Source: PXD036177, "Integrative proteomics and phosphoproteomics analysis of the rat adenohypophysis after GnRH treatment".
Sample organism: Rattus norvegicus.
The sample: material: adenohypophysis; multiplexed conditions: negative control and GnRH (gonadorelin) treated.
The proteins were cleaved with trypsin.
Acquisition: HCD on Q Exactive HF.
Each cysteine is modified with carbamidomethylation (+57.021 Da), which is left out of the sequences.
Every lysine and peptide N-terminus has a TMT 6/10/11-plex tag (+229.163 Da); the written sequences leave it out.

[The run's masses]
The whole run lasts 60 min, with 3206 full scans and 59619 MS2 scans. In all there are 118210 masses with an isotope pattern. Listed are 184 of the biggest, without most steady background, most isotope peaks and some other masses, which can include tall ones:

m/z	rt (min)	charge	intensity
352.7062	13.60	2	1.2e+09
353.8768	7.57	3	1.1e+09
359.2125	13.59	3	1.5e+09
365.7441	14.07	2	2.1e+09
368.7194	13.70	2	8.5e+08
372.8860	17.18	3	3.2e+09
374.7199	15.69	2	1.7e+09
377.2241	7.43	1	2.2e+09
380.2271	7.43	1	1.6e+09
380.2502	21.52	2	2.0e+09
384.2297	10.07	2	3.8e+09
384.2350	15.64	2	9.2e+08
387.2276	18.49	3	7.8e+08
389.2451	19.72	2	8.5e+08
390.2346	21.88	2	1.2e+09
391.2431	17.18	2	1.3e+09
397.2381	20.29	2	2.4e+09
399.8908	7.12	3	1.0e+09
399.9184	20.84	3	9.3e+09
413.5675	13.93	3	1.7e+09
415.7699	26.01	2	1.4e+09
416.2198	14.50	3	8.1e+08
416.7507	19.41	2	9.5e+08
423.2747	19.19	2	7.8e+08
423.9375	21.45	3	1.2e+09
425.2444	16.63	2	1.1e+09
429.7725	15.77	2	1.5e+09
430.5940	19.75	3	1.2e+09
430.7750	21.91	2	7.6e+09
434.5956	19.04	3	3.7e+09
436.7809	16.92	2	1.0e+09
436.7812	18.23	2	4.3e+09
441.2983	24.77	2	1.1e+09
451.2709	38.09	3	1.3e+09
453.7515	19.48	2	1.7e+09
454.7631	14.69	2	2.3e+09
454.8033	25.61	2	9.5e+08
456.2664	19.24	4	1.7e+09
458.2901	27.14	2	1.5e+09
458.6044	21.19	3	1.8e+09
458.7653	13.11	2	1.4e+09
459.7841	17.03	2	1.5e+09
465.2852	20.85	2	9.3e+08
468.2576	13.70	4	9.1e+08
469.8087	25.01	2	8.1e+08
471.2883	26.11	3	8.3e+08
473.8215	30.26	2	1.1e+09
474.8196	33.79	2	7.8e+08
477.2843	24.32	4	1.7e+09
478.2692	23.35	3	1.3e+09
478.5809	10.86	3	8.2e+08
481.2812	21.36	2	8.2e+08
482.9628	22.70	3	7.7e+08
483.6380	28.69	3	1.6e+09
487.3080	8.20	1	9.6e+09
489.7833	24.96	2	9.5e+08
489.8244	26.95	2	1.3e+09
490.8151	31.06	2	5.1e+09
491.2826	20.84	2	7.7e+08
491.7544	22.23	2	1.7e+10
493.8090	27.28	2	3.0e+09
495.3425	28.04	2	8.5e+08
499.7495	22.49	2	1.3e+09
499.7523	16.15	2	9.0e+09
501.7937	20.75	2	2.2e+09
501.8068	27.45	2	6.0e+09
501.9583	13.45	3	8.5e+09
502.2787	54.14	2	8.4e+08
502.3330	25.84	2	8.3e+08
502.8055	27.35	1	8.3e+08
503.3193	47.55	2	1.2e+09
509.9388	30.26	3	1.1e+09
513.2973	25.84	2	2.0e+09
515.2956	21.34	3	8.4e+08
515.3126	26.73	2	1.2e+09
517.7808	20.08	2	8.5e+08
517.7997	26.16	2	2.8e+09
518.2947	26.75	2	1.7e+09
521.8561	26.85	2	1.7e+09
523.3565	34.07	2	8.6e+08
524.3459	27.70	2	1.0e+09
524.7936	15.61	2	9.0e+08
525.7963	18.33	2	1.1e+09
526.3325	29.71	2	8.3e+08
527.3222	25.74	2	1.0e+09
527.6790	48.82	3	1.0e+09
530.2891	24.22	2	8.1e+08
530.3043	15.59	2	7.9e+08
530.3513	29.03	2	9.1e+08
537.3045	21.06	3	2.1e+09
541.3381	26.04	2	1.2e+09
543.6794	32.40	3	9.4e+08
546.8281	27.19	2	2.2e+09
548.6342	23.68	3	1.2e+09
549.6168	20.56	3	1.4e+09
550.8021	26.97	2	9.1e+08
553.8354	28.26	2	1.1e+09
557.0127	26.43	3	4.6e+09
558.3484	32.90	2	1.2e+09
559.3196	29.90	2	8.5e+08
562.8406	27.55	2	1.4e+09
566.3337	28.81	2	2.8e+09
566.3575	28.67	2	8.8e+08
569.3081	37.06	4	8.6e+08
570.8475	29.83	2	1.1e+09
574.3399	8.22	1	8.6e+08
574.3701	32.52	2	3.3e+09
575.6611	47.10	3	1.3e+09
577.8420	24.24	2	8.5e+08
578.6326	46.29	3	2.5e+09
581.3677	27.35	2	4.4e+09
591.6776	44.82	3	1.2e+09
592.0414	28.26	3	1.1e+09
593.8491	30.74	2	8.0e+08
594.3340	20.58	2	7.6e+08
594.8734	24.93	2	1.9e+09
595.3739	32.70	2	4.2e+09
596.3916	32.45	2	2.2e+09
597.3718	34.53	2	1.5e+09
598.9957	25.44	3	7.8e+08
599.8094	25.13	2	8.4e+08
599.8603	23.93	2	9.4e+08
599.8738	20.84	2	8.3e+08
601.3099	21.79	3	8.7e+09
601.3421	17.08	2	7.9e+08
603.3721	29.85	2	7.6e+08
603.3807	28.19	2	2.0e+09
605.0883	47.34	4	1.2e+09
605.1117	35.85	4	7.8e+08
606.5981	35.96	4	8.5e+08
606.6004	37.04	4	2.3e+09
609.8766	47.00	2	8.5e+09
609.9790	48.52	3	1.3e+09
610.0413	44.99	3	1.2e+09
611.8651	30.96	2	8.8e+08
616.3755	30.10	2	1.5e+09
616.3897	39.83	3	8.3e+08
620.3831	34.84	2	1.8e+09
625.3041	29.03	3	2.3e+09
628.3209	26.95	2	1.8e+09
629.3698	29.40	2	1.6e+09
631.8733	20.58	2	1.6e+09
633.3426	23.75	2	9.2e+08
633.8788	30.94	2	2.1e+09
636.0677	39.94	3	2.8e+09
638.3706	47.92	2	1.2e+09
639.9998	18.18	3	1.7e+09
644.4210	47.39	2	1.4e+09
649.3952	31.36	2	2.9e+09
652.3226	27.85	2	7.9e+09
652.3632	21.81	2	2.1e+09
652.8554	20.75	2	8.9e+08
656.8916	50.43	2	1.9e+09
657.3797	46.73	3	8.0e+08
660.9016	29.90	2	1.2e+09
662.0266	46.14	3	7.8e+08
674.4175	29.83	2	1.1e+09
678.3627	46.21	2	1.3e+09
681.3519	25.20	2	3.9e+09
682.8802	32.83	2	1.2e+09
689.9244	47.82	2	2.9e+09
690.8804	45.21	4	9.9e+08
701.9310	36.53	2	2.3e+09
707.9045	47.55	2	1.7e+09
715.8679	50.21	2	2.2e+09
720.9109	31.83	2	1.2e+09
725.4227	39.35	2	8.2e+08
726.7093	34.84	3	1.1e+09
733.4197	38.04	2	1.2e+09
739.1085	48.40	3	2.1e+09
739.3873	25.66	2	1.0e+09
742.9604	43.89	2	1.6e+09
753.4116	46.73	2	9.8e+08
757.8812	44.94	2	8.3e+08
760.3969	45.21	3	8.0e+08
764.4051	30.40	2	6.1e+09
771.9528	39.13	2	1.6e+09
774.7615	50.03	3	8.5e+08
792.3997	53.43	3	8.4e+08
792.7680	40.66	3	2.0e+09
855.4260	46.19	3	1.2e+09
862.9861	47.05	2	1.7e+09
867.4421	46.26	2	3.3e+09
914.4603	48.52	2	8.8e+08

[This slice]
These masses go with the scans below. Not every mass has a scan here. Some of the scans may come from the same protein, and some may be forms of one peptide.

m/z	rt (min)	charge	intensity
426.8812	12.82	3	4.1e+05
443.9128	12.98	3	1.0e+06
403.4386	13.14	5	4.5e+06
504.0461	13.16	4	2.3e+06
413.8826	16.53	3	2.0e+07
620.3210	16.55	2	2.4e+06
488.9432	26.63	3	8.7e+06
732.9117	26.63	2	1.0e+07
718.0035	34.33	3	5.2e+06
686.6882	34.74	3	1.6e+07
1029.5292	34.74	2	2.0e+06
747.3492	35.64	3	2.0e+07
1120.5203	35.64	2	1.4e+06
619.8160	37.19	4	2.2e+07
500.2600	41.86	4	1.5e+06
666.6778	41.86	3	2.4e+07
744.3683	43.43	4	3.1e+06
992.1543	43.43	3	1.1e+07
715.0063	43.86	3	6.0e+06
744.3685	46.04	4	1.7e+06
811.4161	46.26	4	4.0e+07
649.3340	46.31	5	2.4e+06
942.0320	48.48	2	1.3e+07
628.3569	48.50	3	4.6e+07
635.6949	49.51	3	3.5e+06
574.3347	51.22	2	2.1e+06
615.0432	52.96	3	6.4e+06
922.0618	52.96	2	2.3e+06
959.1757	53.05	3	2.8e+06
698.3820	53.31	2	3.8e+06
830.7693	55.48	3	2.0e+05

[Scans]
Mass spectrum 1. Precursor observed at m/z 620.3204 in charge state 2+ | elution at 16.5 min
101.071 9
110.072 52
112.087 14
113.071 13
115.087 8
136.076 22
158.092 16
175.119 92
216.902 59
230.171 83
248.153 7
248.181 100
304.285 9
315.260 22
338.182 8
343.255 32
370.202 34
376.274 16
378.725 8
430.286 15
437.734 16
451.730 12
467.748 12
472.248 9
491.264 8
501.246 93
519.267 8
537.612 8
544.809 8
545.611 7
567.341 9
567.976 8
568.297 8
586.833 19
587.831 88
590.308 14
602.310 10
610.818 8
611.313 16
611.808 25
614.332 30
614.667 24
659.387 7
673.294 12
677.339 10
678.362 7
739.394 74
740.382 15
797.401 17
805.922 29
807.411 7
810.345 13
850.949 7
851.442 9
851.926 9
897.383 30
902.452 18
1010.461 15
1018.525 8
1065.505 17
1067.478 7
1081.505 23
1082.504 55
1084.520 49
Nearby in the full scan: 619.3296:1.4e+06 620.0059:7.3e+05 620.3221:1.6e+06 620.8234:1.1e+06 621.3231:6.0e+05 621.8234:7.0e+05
Fragment assignments: 175.12 y1 +R | 338.18 y2 +Y | 501.25 y3 +Y | 673.29 y5 +GD | 810.35 y6 +H | 897.38 y7 +S | 343.26 b1 +L | 430.29 b2 +S | 567.34 b3 +H | 739.39 b5 +GD | 370.20 b5^2 | 902.45 b6 +Y | 451.73 b6^2 | 1065.51 b7 +Y | 158.09 y1-NH3 | 315.26 a1 | 611.31 parent-H2O^2 | 611.81 parent-NH3^2 | 110.07 imm. H | 112.09 imm. R-NH3 | 136.08 imm. Y | 230.17 intact tag
Peptide: LSHGDYYR
Estimated confidence: confident, 99%
Protein: ARFGEF family member 3 (Arfgef3, D3ZF86)

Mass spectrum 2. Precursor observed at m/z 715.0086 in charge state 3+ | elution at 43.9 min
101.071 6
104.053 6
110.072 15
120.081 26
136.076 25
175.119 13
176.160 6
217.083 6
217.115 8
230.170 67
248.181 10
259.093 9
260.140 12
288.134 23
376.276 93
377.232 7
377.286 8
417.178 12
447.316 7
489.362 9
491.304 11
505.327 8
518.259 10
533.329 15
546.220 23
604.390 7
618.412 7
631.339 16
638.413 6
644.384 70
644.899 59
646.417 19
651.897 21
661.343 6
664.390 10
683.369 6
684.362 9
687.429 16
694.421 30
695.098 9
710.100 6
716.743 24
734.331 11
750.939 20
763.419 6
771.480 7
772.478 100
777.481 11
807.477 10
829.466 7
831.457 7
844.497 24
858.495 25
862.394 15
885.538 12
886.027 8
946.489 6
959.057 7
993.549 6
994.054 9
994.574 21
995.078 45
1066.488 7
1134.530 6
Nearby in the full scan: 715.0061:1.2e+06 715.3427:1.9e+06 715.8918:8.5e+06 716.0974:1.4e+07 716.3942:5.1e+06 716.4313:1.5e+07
Fragment assignments: 175.12 y1 +R | 631.34 y5 | 831.46 y7 +TV | 946.49 y8 +D | 1134.53 y10 +GM | 518.26 b2 +QC | 734.33 b4 +TD | 862.39 b5 +Q | 1066.49 b7 +FG | 101.07 imm. Q | 104.05 imm. M | 120.08 imm. F | 230.17 intact tag
Peptide: QCTDQFGMDTVLVEDR
Estimated confidence: fairly confident, 90%
Protein: FAM20 C-terminal domain-containing protein (Fam20b, A6ID16)

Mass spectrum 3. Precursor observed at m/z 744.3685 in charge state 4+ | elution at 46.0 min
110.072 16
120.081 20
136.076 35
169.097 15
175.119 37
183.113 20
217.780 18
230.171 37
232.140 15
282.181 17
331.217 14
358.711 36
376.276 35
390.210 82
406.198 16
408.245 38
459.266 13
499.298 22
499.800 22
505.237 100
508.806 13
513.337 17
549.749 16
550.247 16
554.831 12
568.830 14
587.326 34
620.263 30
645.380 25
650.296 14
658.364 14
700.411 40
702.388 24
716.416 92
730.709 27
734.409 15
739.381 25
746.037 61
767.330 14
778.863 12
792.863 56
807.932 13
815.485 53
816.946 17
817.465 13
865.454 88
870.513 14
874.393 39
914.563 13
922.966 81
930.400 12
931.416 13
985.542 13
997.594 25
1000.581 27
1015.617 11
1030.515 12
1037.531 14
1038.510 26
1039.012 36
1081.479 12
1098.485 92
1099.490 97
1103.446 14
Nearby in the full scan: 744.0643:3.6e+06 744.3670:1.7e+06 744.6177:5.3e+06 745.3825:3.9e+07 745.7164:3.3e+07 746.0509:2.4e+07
Fragment assignments: 175.12 y1 +R | 232.14 y2 +G | 459.27 y4 +QV | 587.33 y5 +Q | 700.41 y6 +I | 870.51 y8 +GI | 985.54 y9 +N(deam) | 650.30 b9^2 | 792.86 b12^2 +ADV | 874.39 b13^2 +Y | 1081.48 b17^2 | 110.07 imm. H | 136.08 imm. Y | 230.17 intact tag
Peptide: VVNDDCTHEADVYIEN(deam)GIIQQVGR
Estimated confidence: fairly confident, 90%
Protein: Dihydropyrimidinase-related protein 5 (Dpysl5, Q9JHU0)

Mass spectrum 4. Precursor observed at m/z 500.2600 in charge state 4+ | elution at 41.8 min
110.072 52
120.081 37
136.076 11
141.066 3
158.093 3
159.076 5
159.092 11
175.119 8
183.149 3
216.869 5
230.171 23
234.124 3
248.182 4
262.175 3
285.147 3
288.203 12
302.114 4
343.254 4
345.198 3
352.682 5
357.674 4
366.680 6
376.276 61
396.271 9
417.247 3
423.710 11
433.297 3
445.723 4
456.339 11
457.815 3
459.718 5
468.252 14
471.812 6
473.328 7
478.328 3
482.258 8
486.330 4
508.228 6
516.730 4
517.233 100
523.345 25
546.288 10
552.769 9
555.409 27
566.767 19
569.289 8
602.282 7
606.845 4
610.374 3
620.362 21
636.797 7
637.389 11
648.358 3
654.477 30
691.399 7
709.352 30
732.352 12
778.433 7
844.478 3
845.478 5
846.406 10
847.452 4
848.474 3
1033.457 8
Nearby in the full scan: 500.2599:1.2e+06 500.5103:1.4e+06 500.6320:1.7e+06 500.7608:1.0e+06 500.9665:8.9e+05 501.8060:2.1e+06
Fragment assignments: 376.28 y1 +K | 523.35 y2 +F | 262.18 y2^2 | 637.39 y3 +N | 345.20 b1 +D | 482.26 b2 +H | 569.29 b3 +S | 285.15 b3^2 | 732.35 b4 +Y | 366.68 b4^2 | 459.72 b5^2 +W | 1033.46 b6 +D | 517.23 b6^2 | 566.77 b7^2 +V | 602.28 b8^2 +A | 620.36 y3-NH3 | 691.40 y4-NH3 | 778.43 y5-NH3 | 357.67 b4-H2O^2 | 508.23 b6-H2O^2 | 636.80 b9-H2O^2 | 141.07 AS-H2O internal | 159.08 AS internal | 302.11 WD internal | 110.07 imm. H | 120.08 imm. F | 136.08 imm. Y | 159.09 imm. W | 230.17 intact tag
Peptide: DHSYWDVASANFK
Estimated confidence: confident, 99%
Protein: ARFGEF family member 3 (Arfgef3, D3ZF86)
Further peaks fit a co-eluting peptide: LLVVHYEELR/3 at m/z 500.63, with 175.12 y1 | 288.20 y2 | 417.25 y3 | 456.34 b2 | 546.29 y4 | 555.41 b3 | 654.48 b4 | 709.35 y5 | 846.41 y6

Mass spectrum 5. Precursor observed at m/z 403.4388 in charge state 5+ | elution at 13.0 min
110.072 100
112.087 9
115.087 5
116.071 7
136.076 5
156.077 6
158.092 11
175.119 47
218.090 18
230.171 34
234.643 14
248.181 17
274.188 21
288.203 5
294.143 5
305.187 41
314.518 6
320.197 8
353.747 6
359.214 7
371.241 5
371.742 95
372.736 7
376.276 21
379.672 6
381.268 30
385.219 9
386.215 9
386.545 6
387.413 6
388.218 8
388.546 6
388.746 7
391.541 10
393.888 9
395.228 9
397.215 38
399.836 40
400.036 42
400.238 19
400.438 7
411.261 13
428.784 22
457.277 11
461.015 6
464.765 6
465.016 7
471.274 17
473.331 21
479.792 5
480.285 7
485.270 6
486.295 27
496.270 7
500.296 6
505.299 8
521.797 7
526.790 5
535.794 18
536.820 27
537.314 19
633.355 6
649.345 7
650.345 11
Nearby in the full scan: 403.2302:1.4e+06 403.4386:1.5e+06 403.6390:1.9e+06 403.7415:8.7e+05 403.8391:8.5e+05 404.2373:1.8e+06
Fragment assignments: 376.28 y1 +K | 473.33 y2 +P | 428.78 y5^2 +NLR | 486.30 y6^2 +N(deam) | 536.82 y7^2 +T | 471.27 b4^2 | 314.52 b4^3 | 521.80 b5^2 +T | 386.55 b6^3 +N(deam) | 399.84 parent-H2O^5 | 400.04 parent-NH3^5 | 110.07 imm. H | 112.09 imm. R-NH3 | 230.17 intact tag | 400.24 parent-NH3^5 13C | 400.44 parent-NH3^5 13C2
Peptide: KCGHTN(deam)NLRPK
Estimated confidence: fairly confident, 90%
Close rivals: KCGHTNN(deam)LRPK (doubtful, 5%)
The doubt is over which residue is modified.
Protein: Ubiquitin-ribosomal protein eL40 fusion protein (Uba52, P62986)

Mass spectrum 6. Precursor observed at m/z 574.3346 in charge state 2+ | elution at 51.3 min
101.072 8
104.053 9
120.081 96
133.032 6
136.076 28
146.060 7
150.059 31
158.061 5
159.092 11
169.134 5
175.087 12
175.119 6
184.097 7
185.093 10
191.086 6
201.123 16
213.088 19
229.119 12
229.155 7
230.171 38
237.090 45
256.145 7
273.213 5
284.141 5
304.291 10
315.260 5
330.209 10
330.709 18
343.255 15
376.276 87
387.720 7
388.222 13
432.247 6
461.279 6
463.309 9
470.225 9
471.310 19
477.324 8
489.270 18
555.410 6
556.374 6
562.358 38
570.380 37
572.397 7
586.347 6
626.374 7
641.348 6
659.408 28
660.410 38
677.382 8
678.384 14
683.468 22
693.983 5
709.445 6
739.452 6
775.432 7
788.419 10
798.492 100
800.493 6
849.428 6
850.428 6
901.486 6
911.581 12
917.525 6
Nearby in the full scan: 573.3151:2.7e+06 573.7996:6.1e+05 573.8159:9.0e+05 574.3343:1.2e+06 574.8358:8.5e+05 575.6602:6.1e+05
Fragment assignments: 150.06 y1 +M | 237.09 y2 +S | 343.26 b1 +I | 471.31 b2 +Q | 570.38 b3 +V | 683.47 b4 +I | 798.49 b5 +D | 911.58 b6 +I | 315.26 a1 | 101.07 imm. Q | 104.05 imm. M | 230.17 intact tag
Peptide: IQVIDISM
Estimated confidence: confident, 99%
Protein: Ribose-phosphate pyrophosphokinase 1 (Prps1, P60892) (or a close relative)

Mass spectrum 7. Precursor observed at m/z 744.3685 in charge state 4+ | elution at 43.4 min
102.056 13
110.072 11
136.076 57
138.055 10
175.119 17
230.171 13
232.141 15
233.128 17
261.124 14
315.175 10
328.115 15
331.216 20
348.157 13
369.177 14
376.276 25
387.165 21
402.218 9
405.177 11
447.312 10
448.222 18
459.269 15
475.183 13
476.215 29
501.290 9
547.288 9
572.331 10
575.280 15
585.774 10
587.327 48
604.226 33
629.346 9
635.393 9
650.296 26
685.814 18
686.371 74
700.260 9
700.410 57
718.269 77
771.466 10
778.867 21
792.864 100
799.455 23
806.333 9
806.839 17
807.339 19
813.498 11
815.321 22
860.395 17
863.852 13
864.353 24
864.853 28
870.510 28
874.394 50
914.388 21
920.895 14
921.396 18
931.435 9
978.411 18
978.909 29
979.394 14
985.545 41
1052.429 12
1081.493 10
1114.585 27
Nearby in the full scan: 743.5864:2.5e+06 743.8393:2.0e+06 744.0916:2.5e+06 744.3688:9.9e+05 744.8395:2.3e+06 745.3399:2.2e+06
The same precursor as scan 3, but 3 min earlier. Recurring here: scan 3's b13^2, y1, y2, y4, y5, y6, y8 and y9.
Fragment assignments: 175.12 y1 +R | 232.14 y2 +G | 459.27 y4 +QV | 587.33 y5 +Q | 700.41 y6 +I | 813.50 y7 +I | 870.51 y8 +G | 985.55 y9 +N(deam) | 1114.59 y10 +E | 585.77 b8^2 | 650.30 b9^2 +E | 685.81 b10^2 +A | 792.86 b12^2 +DV | 874.39 b13^2 +Y | 102.06 imm. E | 110.07 imm. H | 136.08 imm. Y | 230.17 intact tag
Peptide: VVNDDCTHEADVYIEN(deam)GIIQQVGR
Estimated confidence: confident, 99%
Protein: Dihydropyrimidinase-related protein 5 (Dpysl5, Q9JHU0)

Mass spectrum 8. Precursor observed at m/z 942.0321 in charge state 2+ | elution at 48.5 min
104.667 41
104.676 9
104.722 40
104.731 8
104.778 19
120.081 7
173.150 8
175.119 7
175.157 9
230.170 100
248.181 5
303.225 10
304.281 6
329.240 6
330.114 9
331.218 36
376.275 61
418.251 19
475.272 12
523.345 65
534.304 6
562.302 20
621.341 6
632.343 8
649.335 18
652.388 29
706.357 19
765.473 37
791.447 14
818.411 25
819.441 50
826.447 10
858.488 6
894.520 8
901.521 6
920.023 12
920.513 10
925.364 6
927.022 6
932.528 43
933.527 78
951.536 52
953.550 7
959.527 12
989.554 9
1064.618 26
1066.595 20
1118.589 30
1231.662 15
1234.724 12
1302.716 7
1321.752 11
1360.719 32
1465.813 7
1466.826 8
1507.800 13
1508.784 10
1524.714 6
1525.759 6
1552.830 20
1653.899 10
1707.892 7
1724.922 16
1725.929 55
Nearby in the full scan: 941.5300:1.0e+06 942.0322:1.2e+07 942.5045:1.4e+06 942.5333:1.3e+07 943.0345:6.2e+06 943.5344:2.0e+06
Fragment assignments: 376.28 y1 +K | 523.35 y2 +F | 652.39 y3 +E | 765.47 y4 +L | 894.52 y5 +E | 951.54 y6 +G | 1064.62 y7 +L | 1234.72 y9 +GL | 1321.75 y10 +S | 1465.81 y12 +GS | 1552.83 y13 +S | 331.22 b1 +T | 418.25 b2 +S | 475.27 b3 +G | 562.30 b4 +S | 649.34 b5 +S | 706.36 b6 +G | 819.44 b7 +L | 932.53 b8 +L | 989.55 b9 +G | 1118.59 b10 +E | 1231.66 b11 +L | 1360.72 b12 +E | 1507.80 b13 +F | 303.23 a1 | 621.34 a5 | 791.45 a7 | 933.53 parent-NH3^2 | 120.08 imm. F | 230.17 intact tag | 1466.83 y12 13C
Peptide: TSGSSGLLGELEFK
Estimated confidence: confident, 99%
Protein: ARFGEF family member 3 (Arfgef3, D3ZF86)

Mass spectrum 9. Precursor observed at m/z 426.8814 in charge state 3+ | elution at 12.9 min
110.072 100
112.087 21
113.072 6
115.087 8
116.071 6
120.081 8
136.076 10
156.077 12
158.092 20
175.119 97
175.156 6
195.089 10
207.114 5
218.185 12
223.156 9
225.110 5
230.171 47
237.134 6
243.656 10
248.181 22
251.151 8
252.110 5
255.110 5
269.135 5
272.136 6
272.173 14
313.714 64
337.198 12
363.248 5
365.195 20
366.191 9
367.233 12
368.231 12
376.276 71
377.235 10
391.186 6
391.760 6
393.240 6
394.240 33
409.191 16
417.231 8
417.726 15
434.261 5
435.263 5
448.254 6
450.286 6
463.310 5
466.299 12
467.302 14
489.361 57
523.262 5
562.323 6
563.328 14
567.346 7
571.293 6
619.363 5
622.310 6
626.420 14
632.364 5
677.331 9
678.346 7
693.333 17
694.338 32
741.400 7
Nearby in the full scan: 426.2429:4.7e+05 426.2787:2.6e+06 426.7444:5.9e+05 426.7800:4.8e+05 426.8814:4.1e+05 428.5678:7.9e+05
Fragment assignments: -
Peptide: unknown

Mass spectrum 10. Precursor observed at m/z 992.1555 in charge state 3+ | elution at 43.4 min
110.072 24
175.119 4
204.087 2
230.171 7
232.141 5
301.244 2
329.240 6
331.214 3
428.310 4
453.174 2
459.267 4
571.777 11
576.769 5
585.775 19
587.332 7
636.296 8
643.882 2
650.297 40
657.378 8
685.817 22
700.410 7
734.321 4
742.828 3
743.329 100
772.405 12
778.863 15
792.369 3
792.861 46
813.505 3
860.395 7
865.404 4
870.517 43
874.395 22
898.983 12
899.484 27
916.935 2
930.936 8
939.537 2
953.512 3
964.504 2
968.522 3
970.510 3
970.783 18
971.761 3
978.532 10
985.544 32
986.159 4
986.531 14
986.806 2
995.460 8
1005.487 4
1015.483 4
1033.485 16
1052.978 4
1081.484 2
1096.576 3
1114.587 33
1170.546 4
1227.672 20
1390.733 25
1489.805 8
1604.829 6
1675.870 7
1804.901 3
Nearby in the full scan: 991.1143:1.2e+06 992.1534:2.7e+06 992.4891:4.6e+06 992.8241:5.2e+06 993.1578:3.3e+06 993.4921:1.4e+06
Same neutral mass as scan 3, at another charge, but 3 min earlier. Shared peaks include scan 3's b17^2, y1, y2, y4, y5, y6, y8 and y9.
Fragment assignments: 175.12 y1 +R | 232.14 y2 +G | 331.21 y3 +V | 459.27 y4 +Q | 587.33 y5 +Q | 700.41 y6 +I | 870.52 y8 +GI | 985.54 y9 +N(deam) | 1114.59 y10 +E | 1227.67 y11 +I | 1390.73 y12 +Y | 1489.81 y13 +V | 1604.83 y14 +D | 1675.87 y15 +A | 1804.90 y16 +E | 329.24 b1 +V | 428.31 b2 +V | 657.38 b4 +ND | 772.41 b5 +D | 1033.49 b7 +CT | 1170.55 b8 +H | 585.78 b8^2 | 650.30 b9^2 +E | 685.82 b10^2 +A | 743.33 b11^2 +D | 792.86 b12^2 +V | 874.40 b13^2 +Y | 930.94 b14^2 +I | 995.46 b15^2 +E | 1052.98 b16^2 +N(deam) | 1081.48 b17^2 +G | 968.52 y9-NH3 | 1096.58 y10-H2O | 1015.48 b7-H2O | 576.77 b8-H2O^2 | 734.32 b11-H2O^2 | 301.24 a1 | 1005.49 a7 | 986.16 parent-H2O^3 | 453.17 HEAD internal | 110.07 imm. H | 230.17 intact tag
Peptide: VVNDDCTHEADVYIEN(deam)GIIQQVGR
Estimated confidence: confident, 99%
Protein: Dihydropyrimidinase-related protein 5 (Dpysl5, Q9JHU0)

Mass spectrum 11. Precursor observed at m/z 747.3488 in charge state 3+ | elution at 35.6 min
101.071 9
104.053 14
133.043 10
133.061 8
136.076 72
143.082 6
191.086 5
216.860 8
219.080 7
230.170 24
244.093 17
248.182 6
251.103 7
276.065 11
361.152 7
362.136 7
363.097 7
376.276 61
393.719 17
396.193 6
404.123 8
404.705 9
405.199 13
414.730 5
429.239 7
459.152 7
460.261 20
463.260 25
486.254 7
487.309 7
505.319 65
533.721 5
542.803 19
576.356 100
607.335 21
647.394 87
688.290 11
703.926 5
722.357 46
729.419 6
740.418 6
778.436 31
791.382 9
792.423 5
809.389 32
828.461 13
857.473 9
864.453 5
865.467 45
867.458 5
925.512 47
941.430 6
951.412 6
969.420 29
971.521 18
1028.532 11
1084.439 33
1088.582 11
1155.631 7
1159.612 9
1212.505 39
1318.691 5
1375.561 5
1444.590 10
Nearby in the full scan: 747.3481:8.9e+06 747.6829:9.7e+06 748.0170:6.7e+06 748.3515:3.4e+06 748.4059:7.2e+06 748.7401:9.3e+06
Fragment assignments: 376.28 y1 +K | 505.32 y2 +E | 576.36 y3 +A | 647.39 y4 +A | 778.44 y5 +M | 865.47 y6 +S | 1028.53 y7 +Y | 460.26 b2 +TE | 607.34 b3 +F | 722.36 b4 +D | 809.39 b5 +S | 969.42 b6 +C | 1084.44 b7 +D | 1212.51 b8 +Q | 1375.56 b9 +Y | 487.31 y2-H2O | 791.38 b5-H2O | 951.41 b6-H2O | 1444.59 b10-H2O | 941.43 a6 | 143.08 AA internal | 191.09 SM-CO internal | 219.08 SM internal | 244.09 DQ internal | 251.10 YS internal | 276.07 CD internal | 361.15 SMAA internal | 363.10 DSC internal | 404.12 CDQ internal | 101.07 imm. Q | 104.05 imm. M | 133.04 imm. C(cam) | 136.08 imm. Y | 230.17 intact tag
Peptide: TEFDSCDQYSMAAEK
Estimated confidence: confident, 99%
Protein: ARFGEF family member 3 (Arfgef3, D3ZF86)

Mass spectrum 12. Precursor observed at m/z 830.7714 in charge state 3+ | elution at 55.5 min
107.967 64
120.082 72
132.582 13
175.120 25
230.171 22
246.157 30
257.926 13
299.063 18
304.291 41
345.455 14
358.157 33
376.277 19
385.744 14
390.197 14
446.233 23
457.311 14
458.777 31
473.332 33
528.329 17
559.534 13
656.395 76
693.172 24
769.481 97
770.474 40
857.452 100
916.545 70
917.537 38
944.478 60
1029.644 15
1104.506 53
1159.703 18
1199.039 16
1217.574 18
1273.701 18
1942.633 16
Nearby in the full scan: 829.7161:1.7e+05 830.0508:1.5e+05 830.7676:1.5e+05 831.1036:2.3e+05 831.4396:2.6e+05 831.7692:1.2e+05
Fragment assignments: 175.12 y1 +R | 246.16 y2 +A | 446.23 y4 +AE | 857.45 y8 | 944.48 y9 +S | 1104.51 y10 +C | 1217.57 y11 +L | 528.33 b3 +NLA | 656.40 b4 +Q | 769.48 b5 +I | 916.55 b6 +F | 1029.64 b7 +L | 1273.70 b9 +ED | 120.08 imm. F | 230.17 intact tag
Peptide: NLAQIFLEDLCSPSQVAEAR
Estimated confidence: confident, 99%
Protein: Armadillo repeat containing 7 (Armc7, A0ABK0LQ73)

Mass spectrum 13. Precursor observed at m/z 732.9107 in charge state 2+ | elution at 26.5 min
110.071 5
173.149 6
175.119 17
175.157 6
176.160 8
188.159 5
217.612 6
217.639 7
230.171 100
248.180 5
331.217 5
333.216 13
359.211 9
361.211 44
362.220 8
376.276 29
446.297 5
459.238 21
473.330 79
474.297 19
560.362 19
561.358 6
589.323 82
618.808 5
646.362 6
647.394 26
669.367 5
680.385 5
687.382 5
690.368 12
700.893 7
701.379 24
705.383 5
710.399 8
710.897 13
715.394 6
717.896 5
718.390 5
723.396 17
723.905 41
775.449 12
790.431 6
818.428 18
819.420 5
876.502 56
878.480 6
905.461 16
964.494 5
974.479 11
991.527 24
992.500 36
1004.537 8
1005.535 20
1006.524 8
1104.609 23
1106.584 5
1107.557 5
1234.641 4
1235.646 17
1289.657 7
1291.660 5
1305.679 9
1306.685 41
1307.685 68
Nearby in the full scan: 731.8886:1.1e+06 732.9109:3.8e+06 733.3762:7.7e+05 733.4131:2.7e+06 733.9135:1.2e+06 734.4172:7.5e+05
Fragment assignments: 376.28 y1 +K | 473.33 y2 +P | 560.36 y3 +S | 647.39 y4 +S | 775.45 y5 +Q | 876.50 y6 +T | 991.53 y7 +D | 1104.61 y8 +L | 361.21 b1 +M | 474.30 b2 +L | 589.32 b3 +D | 690.37 b4 +T | 818.43 b5 +Q | 905.46 b6 +S | 992.50 b7 +S | 974.48 b7-H2O | 333.22 a1 | 446.30 a2 | 790.43 a5 | 964.49 a7 | 723.91 parent-H2O^2 | 230.17 intact tag
Peptide: MLDTQSSPK
Estimated confidence: confident, 99%
Protein: ARFGEF family member 3 (Arfgef3, D3ZF86)

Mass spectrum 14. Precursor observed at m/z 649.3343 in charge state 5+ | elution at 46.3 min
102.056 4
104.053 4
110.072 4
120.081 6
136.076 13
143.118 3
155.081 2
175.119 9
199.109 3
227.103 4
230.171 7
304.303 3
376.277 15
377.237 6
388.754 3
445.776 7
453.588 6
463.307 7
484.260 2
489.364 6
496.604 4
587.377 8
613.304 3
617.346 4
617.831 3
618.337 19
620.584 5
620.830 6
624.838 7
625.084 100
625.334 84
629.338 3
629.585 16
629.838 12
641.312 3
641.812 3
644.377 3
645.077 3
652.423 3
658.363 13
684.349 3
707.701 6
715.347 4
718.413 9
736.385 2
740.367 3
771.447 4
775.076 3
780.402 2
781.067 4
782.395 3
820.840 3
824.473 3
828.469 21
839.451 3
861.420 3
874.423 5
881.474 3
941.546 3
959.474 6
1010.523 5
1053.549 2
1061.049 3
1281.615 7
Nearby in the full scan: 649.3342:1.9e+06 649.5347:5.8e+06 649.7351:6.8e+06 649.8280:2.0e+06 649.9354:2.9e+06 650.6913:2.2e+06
Fragment assignments: 175.12 y1 +R | 484.26 y4 +ATH | 613.30 y5 +E | 684.35 y6 +A | 1281.62 y11 | 641.31 y11^2 | 874.42 y15^2 | 959.47 y17^2 +GI | 715.35 y19^3 +PE | 658.36 b4 | 771.45 b5 +L | 828.47 b6 +G | 941.55 b7 +I | 102.06 imm. E | 110.07 imm. H | 230.17 intact tag | 641.81 y11^2 13C
Peptide: EALDLGITGPEGIEISHPEELEAEATHR
Estimated confidence: fairly confident, 90%
Protein: Dihydropyrimidinase-related protein 5 (Dpysl5, Q9JHU0)

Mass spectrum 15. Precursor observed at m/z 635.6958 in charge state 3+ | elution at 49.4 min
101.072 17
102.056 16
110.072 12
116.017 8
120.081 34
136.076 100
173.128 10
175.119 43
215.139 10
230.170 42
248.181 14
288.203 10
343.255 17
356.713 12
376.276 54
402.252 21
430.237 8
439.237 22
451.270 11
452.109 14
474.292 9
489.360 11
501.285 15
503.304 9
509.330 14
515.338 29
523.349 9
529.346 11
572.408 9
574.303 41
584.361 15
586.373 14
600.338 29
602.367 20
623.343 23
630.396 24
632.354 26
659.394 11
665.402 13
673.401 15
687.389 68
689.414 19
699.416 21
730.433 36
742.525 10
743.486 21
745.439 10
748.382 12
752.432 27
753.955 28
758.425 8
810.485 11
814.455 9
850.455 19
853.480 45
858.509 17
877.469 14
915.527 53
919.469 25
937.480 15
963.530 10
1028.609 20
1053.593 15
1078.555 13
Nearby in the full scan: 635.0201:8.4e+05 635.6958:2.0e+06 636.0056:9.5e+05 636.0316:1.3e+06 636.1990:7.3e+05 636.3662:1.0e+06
Fragment assignments: 175.12 y1 +R | 288.20 y2 +L | 529.35 y4 +LQ | 630.40 y5 +T | 743.49 y6 +L | 858.51 y7 +D | 915.53 y8 +G | 1028.61 y9 +L | 402.25 b2 +AT | 515.34 b3 +L | 602.37 b4 +S | 730.43 b5 +Q | 877.47 b6 +M(ox) | 584.36 b4-H2O | 101.07 imm. Q | 230.17 intact tag
Peptide: ATLSQM(ox)LGDLTLQLR
Estimated confidence: confident, 99%
Protein: ARFGEF family member 3 (Arfgef3, D3ZF86)

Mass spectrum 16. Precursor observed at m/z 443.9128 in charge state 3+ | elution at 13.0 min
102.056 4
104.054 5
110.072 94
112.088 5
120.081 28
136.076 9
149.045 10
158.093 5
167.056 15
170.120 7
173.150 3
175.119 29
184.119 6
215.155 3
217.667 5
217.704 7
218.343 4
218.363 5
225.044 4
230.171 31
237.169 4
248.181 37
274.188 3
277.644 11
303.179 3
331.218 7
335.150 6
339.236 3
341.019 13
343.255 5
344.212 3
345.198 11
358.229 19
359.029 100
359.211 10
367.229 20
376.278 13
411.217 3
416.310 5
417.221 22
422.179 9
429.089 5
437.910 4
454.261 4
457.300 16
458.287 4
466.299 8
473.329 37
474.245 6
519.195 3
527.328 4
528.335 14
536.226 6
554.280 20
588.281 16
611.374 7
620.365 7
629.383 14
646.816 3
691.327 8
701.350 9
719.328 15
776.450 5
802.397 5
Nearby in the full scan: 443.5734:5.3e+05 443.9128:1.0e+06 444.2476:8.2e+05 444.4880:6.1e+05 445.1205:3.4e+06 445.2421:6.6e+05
Fragment assignments: 175.12 y1 +R | 303.18 y2 +Q | 417.22 y3 +N | 554.28 y4 +H | 277.64 y4^2 | 701.35 y5 +F | 802.40 y6 +T | 358.23 b1 +Q | 457.30 b2 +V | 528.34 b3 +A | 629.38 b4 +T | 776.45 b5 +F | 158.09 y1-NH3 | 611.37 b4-H2O | 437.91 parent-H2O^3 | 110.07 imm. H | 112.09 imm. R-NH3 | 120.08 imm. F | 230.17 intact tag
Peptide: QVATFHNQR
Estimated confidence: confident, 99%
Protein: Ribosome production factor 1 (Rpf1, Q5RJS9)

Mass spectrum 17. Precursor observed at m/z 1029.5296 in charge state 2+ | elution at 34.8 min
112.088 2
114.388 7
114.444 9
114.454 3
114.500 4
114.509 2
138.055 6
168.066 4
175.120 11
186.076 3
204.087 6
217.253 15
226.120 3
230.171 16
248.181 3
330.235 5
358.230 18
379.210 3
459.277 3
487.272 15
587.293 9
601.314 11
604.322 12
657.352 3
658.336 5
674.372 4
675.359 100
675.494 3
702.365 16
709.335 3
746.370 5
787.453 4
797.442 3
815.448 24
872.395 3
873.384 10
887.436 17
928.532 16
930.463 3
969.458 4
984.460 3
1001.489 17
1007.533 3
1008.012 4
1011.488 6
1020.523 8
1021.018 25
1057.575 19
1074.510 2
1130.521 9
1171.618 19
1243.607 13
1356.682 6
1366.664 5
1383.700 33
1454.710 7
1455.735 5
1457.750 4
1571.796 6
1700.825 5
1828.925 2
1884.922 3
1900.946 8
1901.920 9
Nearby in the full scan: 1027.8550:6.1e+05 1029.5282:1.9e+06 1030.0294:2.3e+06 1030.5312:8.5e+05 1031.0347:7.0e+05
Fragment assignments: 175.12 y1 +R | 379.21 y3 +GF | 604.32 y5 +PQ | 675.36 y6 +A | 887.44 y8 +PD | 1001.49 y9 +N | 1130.52 y10 +E | 1243.61 y11 +I | 1356.68 y12 +I | 1457.75 y13 +T | 1571.80 y14 +N | 1700.83 y15 +E | 358.23 b1 +Q | 487.27 b2 +E | 601.31 b3 +N | 702.37 b4 +T | 815.45 b5 +I | 928.53 b6 +I | 1057.58 b7 +E | 1171.62 b8 +N | 1383.70 b10 +PD | 587.29 y5-NH3 | 658.34 y6-NH3 | 984.46 y9-NH3 | 797.44 b5-H2O | 1366.66 b10-NH3 | 330.24 a1 | 459.28 a2 | 674.37 a4 | 787.45 a5 | 1020.52 parent-H2O^2 | 1021.02 parent-NH3^2 | 226.12 PQ internal | 112.09 imm. R-NH3 | 230.17 intact tag
Peptide: QENTIIENPDAPQGFR
Estimated confidence: confident, 99%
Protein: ARFGEF family member 3 (Arfgef3, D3ZF86)

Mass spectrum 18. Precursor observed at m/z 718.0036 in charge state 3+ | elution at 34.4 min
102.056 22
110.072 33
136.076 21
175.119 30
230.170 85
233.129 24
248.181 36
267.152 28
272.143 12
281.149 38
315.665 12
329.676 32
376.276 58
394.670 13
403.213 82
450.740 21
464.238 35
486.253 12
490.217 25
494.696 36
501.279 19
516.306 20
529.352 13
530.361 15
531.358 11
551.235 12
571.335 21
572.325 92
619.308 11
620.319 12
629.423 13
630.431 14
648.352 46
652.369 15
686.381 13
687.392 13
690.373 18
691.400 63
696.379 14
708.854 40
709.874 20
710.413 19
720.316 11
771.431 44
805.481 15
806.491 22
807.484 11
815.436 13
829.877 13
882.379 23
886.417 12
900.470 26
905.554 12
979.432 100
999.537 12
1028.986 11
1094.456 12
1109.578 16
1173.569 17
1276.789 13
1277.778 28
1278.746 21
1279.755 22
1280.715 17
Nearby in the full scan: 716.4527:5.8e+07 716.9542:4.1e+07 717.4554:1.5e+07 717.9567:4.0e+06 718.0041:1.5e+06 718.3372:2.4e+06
Fragment assignments: 175.12 y1 +R | 403.21 y3 +PM | 882.38 y7 | 979.43 y8 +P | 490.22 y8^2 | 1094.46 y9 +D | 464.24 b2 +M(ox)S | 771.43 b5 +PPL | 900.47 b6 +E | 1173.57 b9 +ASD | 102.06 imm. E | 136.08 imm. Y | 230.17 intact tag
Peptide: M(ox)SPPLEASDPYSNDPMR
Estimated confidence: confident, 99%
Protein: Sulfite oxidase, mitochondrial (Suox, Q07116)

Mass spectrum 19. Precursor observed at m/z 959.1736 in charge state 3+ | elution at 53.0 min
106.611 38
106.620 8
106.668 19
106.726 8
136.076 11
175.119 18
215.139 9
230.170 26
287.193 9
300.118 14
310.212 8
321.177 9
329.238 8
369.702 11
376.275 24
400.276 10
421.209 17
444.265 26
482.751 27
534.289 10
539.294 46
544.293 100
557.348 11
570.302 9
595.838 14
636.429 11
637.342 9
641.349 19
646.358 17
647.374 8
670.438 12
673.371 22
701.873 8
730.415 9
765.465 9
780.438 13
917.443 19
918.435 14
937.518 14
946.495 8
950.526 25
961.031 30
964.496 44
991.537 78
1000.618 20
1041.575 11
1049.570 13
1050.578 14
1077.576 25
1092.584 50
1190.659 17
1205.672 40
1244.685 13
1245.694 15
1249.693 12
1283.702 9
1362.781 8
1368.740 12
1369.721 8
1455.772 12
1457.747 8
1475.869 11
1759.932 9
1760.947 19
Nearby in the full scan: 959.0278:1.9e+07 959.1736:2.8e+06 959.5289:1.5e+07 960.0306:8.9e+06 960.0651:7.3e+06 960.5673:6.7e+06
Fragment assignments: 175.12 y1 +R | 570.30 y4 +FFT | 780.44 y6 +PI | 991.54 y8 +PN | 1092.58 y9 +T | 1205.67 y10 +I | 1368.74 y11 +Y | 1455.77 y12 +S | 544.29 b3 +NAE | 641.35 b4 +P | 964.50 b7 +PPE | 1077.58 b8 +L | 1190.66 b9 +L | 946.50 b7-H2O | 421.21 EPPP internal | 534.29 PPPEL internal | 647.37 PPPELL internal | 136.08 imm. Y | 230.17 intact tag
Peptide: NAEPPPELLTESYITPNPIFFTR
Estimated confidence: confident, 99%
Protein: Sulfite oxidase, mitochondrial (Suox, Q07116)

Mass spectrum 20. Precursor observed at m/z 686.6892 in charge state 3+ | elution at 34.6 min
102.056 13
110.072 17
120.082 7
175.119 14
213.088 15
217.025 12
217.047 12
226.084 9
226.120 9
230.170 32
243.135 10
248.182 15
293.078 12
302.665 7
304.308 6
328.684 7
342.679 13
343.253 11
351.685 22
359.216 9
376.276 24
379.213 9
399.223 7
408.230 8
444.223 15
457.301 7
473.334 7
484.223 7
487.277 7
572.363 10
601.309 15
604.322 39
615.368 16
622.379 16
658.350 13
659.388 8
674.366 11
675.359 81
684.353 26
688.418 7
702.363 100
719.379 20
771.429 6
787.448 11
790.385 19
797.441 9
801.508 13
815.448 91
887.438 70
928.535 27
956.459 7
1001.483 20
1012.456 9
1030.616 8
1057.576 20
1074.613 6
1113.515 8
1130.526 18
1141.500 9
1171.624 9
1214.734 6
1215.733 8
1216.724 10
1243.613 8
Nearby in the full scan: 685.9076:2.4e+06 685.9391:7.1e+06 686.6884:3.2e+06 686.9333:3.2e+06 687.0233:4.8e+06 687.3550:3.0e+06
The same neutral mass as scan 17, in a different charge state and at about the same time. The peaks in common include scan 17's y1, y3, y5, y6, y8, y9, y10 and y11.
Fragment assignments: 175.12 y1 +R | 379.21 y3 +GF | 604.32 y5 +PQ | 302.67 y5^2 | 675.36 y6 +A | 790.39 y7 +D | 887.44 y8 +P | 444.22 y8^2 | 1001.48 y9 +N | 1130.53 y10 +E | 1243.61 y11 +I | 487.28 b2 +QE | 601.31 b3 +N | 702.36 b4 +T | 815.45 b5 +I | 928.54 b6 +I | 1057.58 b7 +E | 1171.62 b8 +N | 684.35 b4-H2O | 797.44 b5-H2O | 674.37 a4 | 213.09 PD internal | 226.12 PQ internal | 243.14 IE internal | 102.06 imm. E | 120.08 imm. F | 230.17 intact tag
Peptide: QENTIIENPDAPQGFR
Estimated confidence: confident, 98%
Protein: ARFGEF family member 3 (Arfgef3, D3ZF86)

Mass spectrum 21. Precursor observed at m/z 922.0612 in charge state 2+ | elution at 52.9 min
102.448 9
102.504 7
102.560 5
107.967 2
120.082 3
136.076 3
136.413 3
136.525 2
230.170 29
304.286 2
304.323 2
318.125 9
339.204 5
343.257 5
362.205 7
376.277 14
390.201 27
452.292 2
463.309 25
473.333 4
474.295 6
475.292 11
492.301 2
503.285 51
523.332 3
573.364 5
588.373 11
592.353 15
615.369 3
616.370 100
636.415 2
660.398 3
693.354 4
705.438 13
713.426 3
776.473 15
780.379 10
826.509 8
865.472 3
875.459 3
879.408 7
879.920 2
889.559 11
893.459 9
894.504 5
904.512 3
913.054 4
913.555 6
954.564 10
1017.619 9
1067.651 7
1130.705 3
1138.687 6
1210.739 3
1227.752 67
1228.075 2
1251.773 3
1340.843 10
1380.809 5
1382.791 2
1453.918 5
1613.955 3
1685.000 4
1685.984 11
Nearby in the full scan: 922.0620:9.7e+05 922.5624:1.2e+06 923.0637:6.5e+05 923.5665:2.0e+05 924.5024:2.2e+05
Fragment assignments: 376.28 y1 +K | 463.31 y2 +S | 592.35 y3 +E | 705.44 y4 +L | 776.47 y5 +A | 889.56 y6 +L | 1017.62 y7 +Q | 1130.71 y8 +L | 1227.75 y9 +P | 1340.84 y10 +L | 1453.92 y11 +L | 390.20 b1 +C | 503.29 b2 +L | 616.37 b3 +L | 713.43 b4 +P | 826.51 b5 +L | 954.56 b6 +Q | 1067.65 b7 +L | 1138.69 b8 +A | 1251.77 b9 +L | 1380.81 b10 +E | 1210.74 y9-NH3 | 362.21 a1 | 475.29 a2 | 588.37 a3 | 913.05 parent-H2O^2 | 913.56 parent-NH3^2 | 339.20 PLQ internal | 230.17 intact tag
Peptide: CLLPLQLALESK
Estimated confidence: confident, 99%
Protein: ARFGEF family member 3 (Arfgef3, D3ZF86)

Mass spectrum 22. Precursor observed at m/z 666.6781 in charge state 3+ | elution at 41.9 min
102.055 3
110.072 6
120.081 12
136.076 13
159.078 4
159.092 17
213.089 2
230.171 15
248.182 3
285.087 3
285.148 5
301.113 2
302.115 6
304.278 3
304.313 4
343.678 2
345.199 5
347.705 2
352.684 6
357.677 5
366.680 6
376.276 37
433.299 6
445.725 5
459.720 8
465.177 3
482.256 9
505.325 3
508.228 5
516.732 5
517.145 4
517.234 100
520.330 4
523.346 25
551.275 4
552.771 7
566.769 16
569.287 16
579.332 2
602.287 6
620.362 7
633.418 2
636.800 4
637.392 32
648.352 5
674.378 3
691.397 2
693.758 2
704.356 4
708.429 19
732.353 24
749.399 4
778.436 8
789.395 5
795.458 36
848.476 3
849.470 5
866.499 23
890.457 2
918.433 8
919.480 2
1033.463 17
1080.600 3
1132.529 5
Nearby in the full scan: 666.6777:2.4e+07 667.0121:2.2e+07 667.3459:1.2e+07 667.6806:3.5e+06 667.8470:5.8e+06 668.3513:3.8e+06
Same neutral mass as scan 4, at another charge and at about the same time. The peaks in common include scan 4's b5^2, b6, b6^2, b7^2, b8^2, y1, y2 and y3.
Fragment assignments: 376.28 y1 +K | 523.35 y2 +F | 637.39 y3 +N | 708.43 y4 +A | 795.46 y5 +S | 866.50 y6 +A | 1080.60 y8 +DV | 345.20 b1 +D | 482.26 b2 +H | 569.29 b3 +S | 285.15 b3^2 | 732.35 b4 +Y | 366.68 b4^2 | 918.43 b5 +W | 459.72 b5^2 | 1033.46 b6 +D | 517.23 b6^2 | 1132.53 b7 +V | 566.77 b7^2 | 602.29 b8^2 +A | 620.36 y3-NH3 | 691.40 y4-NH3 | 778.44 y5-NH3 | 848.48 y6-H2O | 849.47 y6-NH3 | 551.28 b3-H2O | 357.68 b4-H2O^2 | 508.23 b6-H2O^2 | 636.80 b9-H2O^2 | 704.36 a4 | 159.08 AS internal | 302.12 WD internal | 465.18 YWD internal | 110.07 imm. H | 120.08 imm. F | 136.08 imm. Y | 159.09 imm. W | 230.17 intact tag
Peptide: DHSYWDVASANFK
Estimated confidence: confident, 99%
Protein: ARFGEF family member 3 (Arfgef3, D3ZF86)

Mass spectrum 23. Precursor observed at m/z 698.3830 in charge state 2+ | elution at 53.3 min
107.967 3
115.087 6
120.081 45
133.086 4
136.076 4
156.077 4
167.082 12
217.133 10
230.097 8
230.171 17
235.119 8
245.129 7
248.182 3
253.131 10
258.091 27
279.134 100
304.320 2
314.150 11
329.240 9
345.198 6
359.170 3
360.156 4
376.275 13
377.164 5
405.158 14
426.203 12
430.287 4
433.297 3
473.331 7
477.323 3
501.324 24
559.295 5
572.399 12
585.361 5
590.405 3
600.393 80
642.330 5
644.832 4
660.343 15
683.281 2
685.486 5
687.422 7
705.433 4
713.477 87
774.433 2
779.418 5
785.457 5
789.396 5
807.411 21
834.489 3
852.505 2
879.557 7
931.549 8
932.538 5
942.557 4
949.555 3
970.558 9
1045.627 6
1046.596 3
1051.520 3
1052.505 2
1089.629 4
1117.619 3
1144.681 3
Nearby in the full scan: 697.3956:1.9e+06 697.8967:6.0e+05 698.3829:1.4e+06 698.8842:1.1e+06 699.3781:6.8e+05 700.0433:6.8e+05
Fragment assignments: 279.13 y2 +PY | 426.20 y3 +F | 683.28 y5 +PC | 329.24 b1 +V | 430.29 b2 +T | 501.32 b3 +A | 600.39 b4 +V | 713.48 b5 +I | 970.56 b7 +PC | 1117.62 b8 +F | 473.33 a3 | 572.40 a4 | 685.49 a5 | 1089.63 a8 | 217.13 FP-CO internal | 230.10 PC-CO internal | 245.13 FP internal | 258.09 PC internal | 405.16 PCF internal | 120.08 imm. F | 136.08 imm. Y | 230.17 intact tag
Peptide: VTAVIPCFPY
Estimated confidence: confident, 99%
Protein: Ribose-phosphate pyrophosphokinase 1 (Prps1, P60892) (or a close relative)

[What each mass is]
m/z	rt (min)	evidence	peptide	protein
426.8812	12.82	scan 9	unassigned	-
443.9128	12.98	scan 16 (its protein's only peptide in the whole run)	QVATFHNQR	Rpf1 (rests on one peptide)
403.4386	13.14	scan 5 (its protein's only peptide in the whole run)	KCGHTN(deam)NLRPK (site uncertain)	Uba52 (rests on one peptide)
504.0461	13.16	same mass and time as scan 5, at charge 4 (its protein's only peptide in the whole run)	KCGHTN(deam)NLRPK (site uncertain)	Uba52 (rests on one peptide)
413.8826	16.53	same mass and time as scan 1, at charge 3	LSHGDYYR	Arfgef3
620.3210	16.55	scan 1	LSHGDYYR	Arfgef3
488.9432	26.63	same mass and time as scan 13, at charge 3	MLDTQSSPK	Arfgef3
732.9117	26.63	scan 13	MLDTQSSPK	Arfgef3
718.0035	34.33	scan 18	M(ox)SPPLEASDPYSNDPMR	Suox
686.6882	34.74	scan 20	QENTIIENPDAPQGFR	Arfgef3
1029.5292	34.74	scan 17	QENTIIENPDAPQGFR	Arfgef3
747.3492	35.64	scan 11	TEFDSCDQYSMAAEK	Arfgef3
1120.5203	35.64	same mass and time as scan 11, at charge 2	TEFDSCDQYSMAAEK	Arfgef3
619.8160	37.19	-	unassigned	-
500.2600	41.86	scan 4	DHSYWDVASANFK	Arfgef3
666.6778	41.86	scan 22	DHSYWDVASANFK	Arfgef3
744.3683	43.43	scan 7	VVNDDCTHEADVYIEN(deam)GIIQQVGR	Dpysl5
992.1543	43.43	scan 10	VVNDDCTHEADVYIEN(deam)GIIQQVGR	Dpysl5
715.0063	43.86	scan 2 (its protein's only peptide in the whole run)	QCTDQFGMDTVLVEDR	Fam20b (rests on one peptide)
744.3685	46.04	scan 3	VVNDDCTHEADVYIEN(deam)GIIQQVGR	Dpysl5
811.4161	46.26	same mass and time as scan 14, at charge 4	EALDLGITGPEGIEISHPEELEAEATHR	Dpysl5
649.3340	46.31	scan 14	EALDLGITGPEGIEISHPEELEAEATHR	Dpysl5
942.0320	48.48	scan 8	TSGSSGLLGELEFK	Arfgef3
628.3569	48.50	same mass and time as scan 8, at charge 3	TSGSSGLLGELEFK	Arfgef3
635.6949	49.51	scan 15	ATLSQM(ox)LGDLTLQLR	Arfgef3
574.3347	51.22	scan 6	IQVIDISM	Prps1 (or a close relative)
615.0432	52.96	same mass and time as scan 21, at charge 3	CLLPLQLALESK	Arfgef3
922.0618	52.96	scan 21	CLLPLQLALESK	Arfgef3
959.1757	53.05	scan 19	NAEPPPELLTESYITPNPIFFTR	Suox
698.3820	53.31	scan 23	VTAVIPCFPY	Prps1 (or a close relative)
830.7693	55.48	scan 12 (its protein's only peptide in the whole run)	NLAQIFLEDLCSPSQVAEAR	Armc7 (rests on one peptide)

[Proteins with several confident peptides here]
- Scans 1, 4, 8, 11, 13, 15, 17, 20, 21 and 22: 8 peptides of ARFGEF family member 3 (Arfgef3, D3ZF86). These scans cover residues 49-60, 161-175, 178-193, 567-581, 709-716, 1007-1020, 1478-1490 and 1630-1638 of its 2135 residues.
- Scans 3, 7, 10 and 14: 2 peptides of Dihydropyrimidinase-related protein 5 (Dpysl5, Q9JHU0). These scans cover residues 17-40 and 204-231 of its 564 residues.
- Scans 6 and 23: 2 peptides of Ribose-phosphate pyrophosphokinase 1 (Prps1, P60892). These scans cover residues 85-94 and 287-294 of its 318 residues. Each could also come from a close relative.
- Scans 18 and 19: 2 peptides of Sulfite oxidase, mitochondrial (Suox, Q07116). These scans cover residues 167-183 and 196-218 of its 546 residues.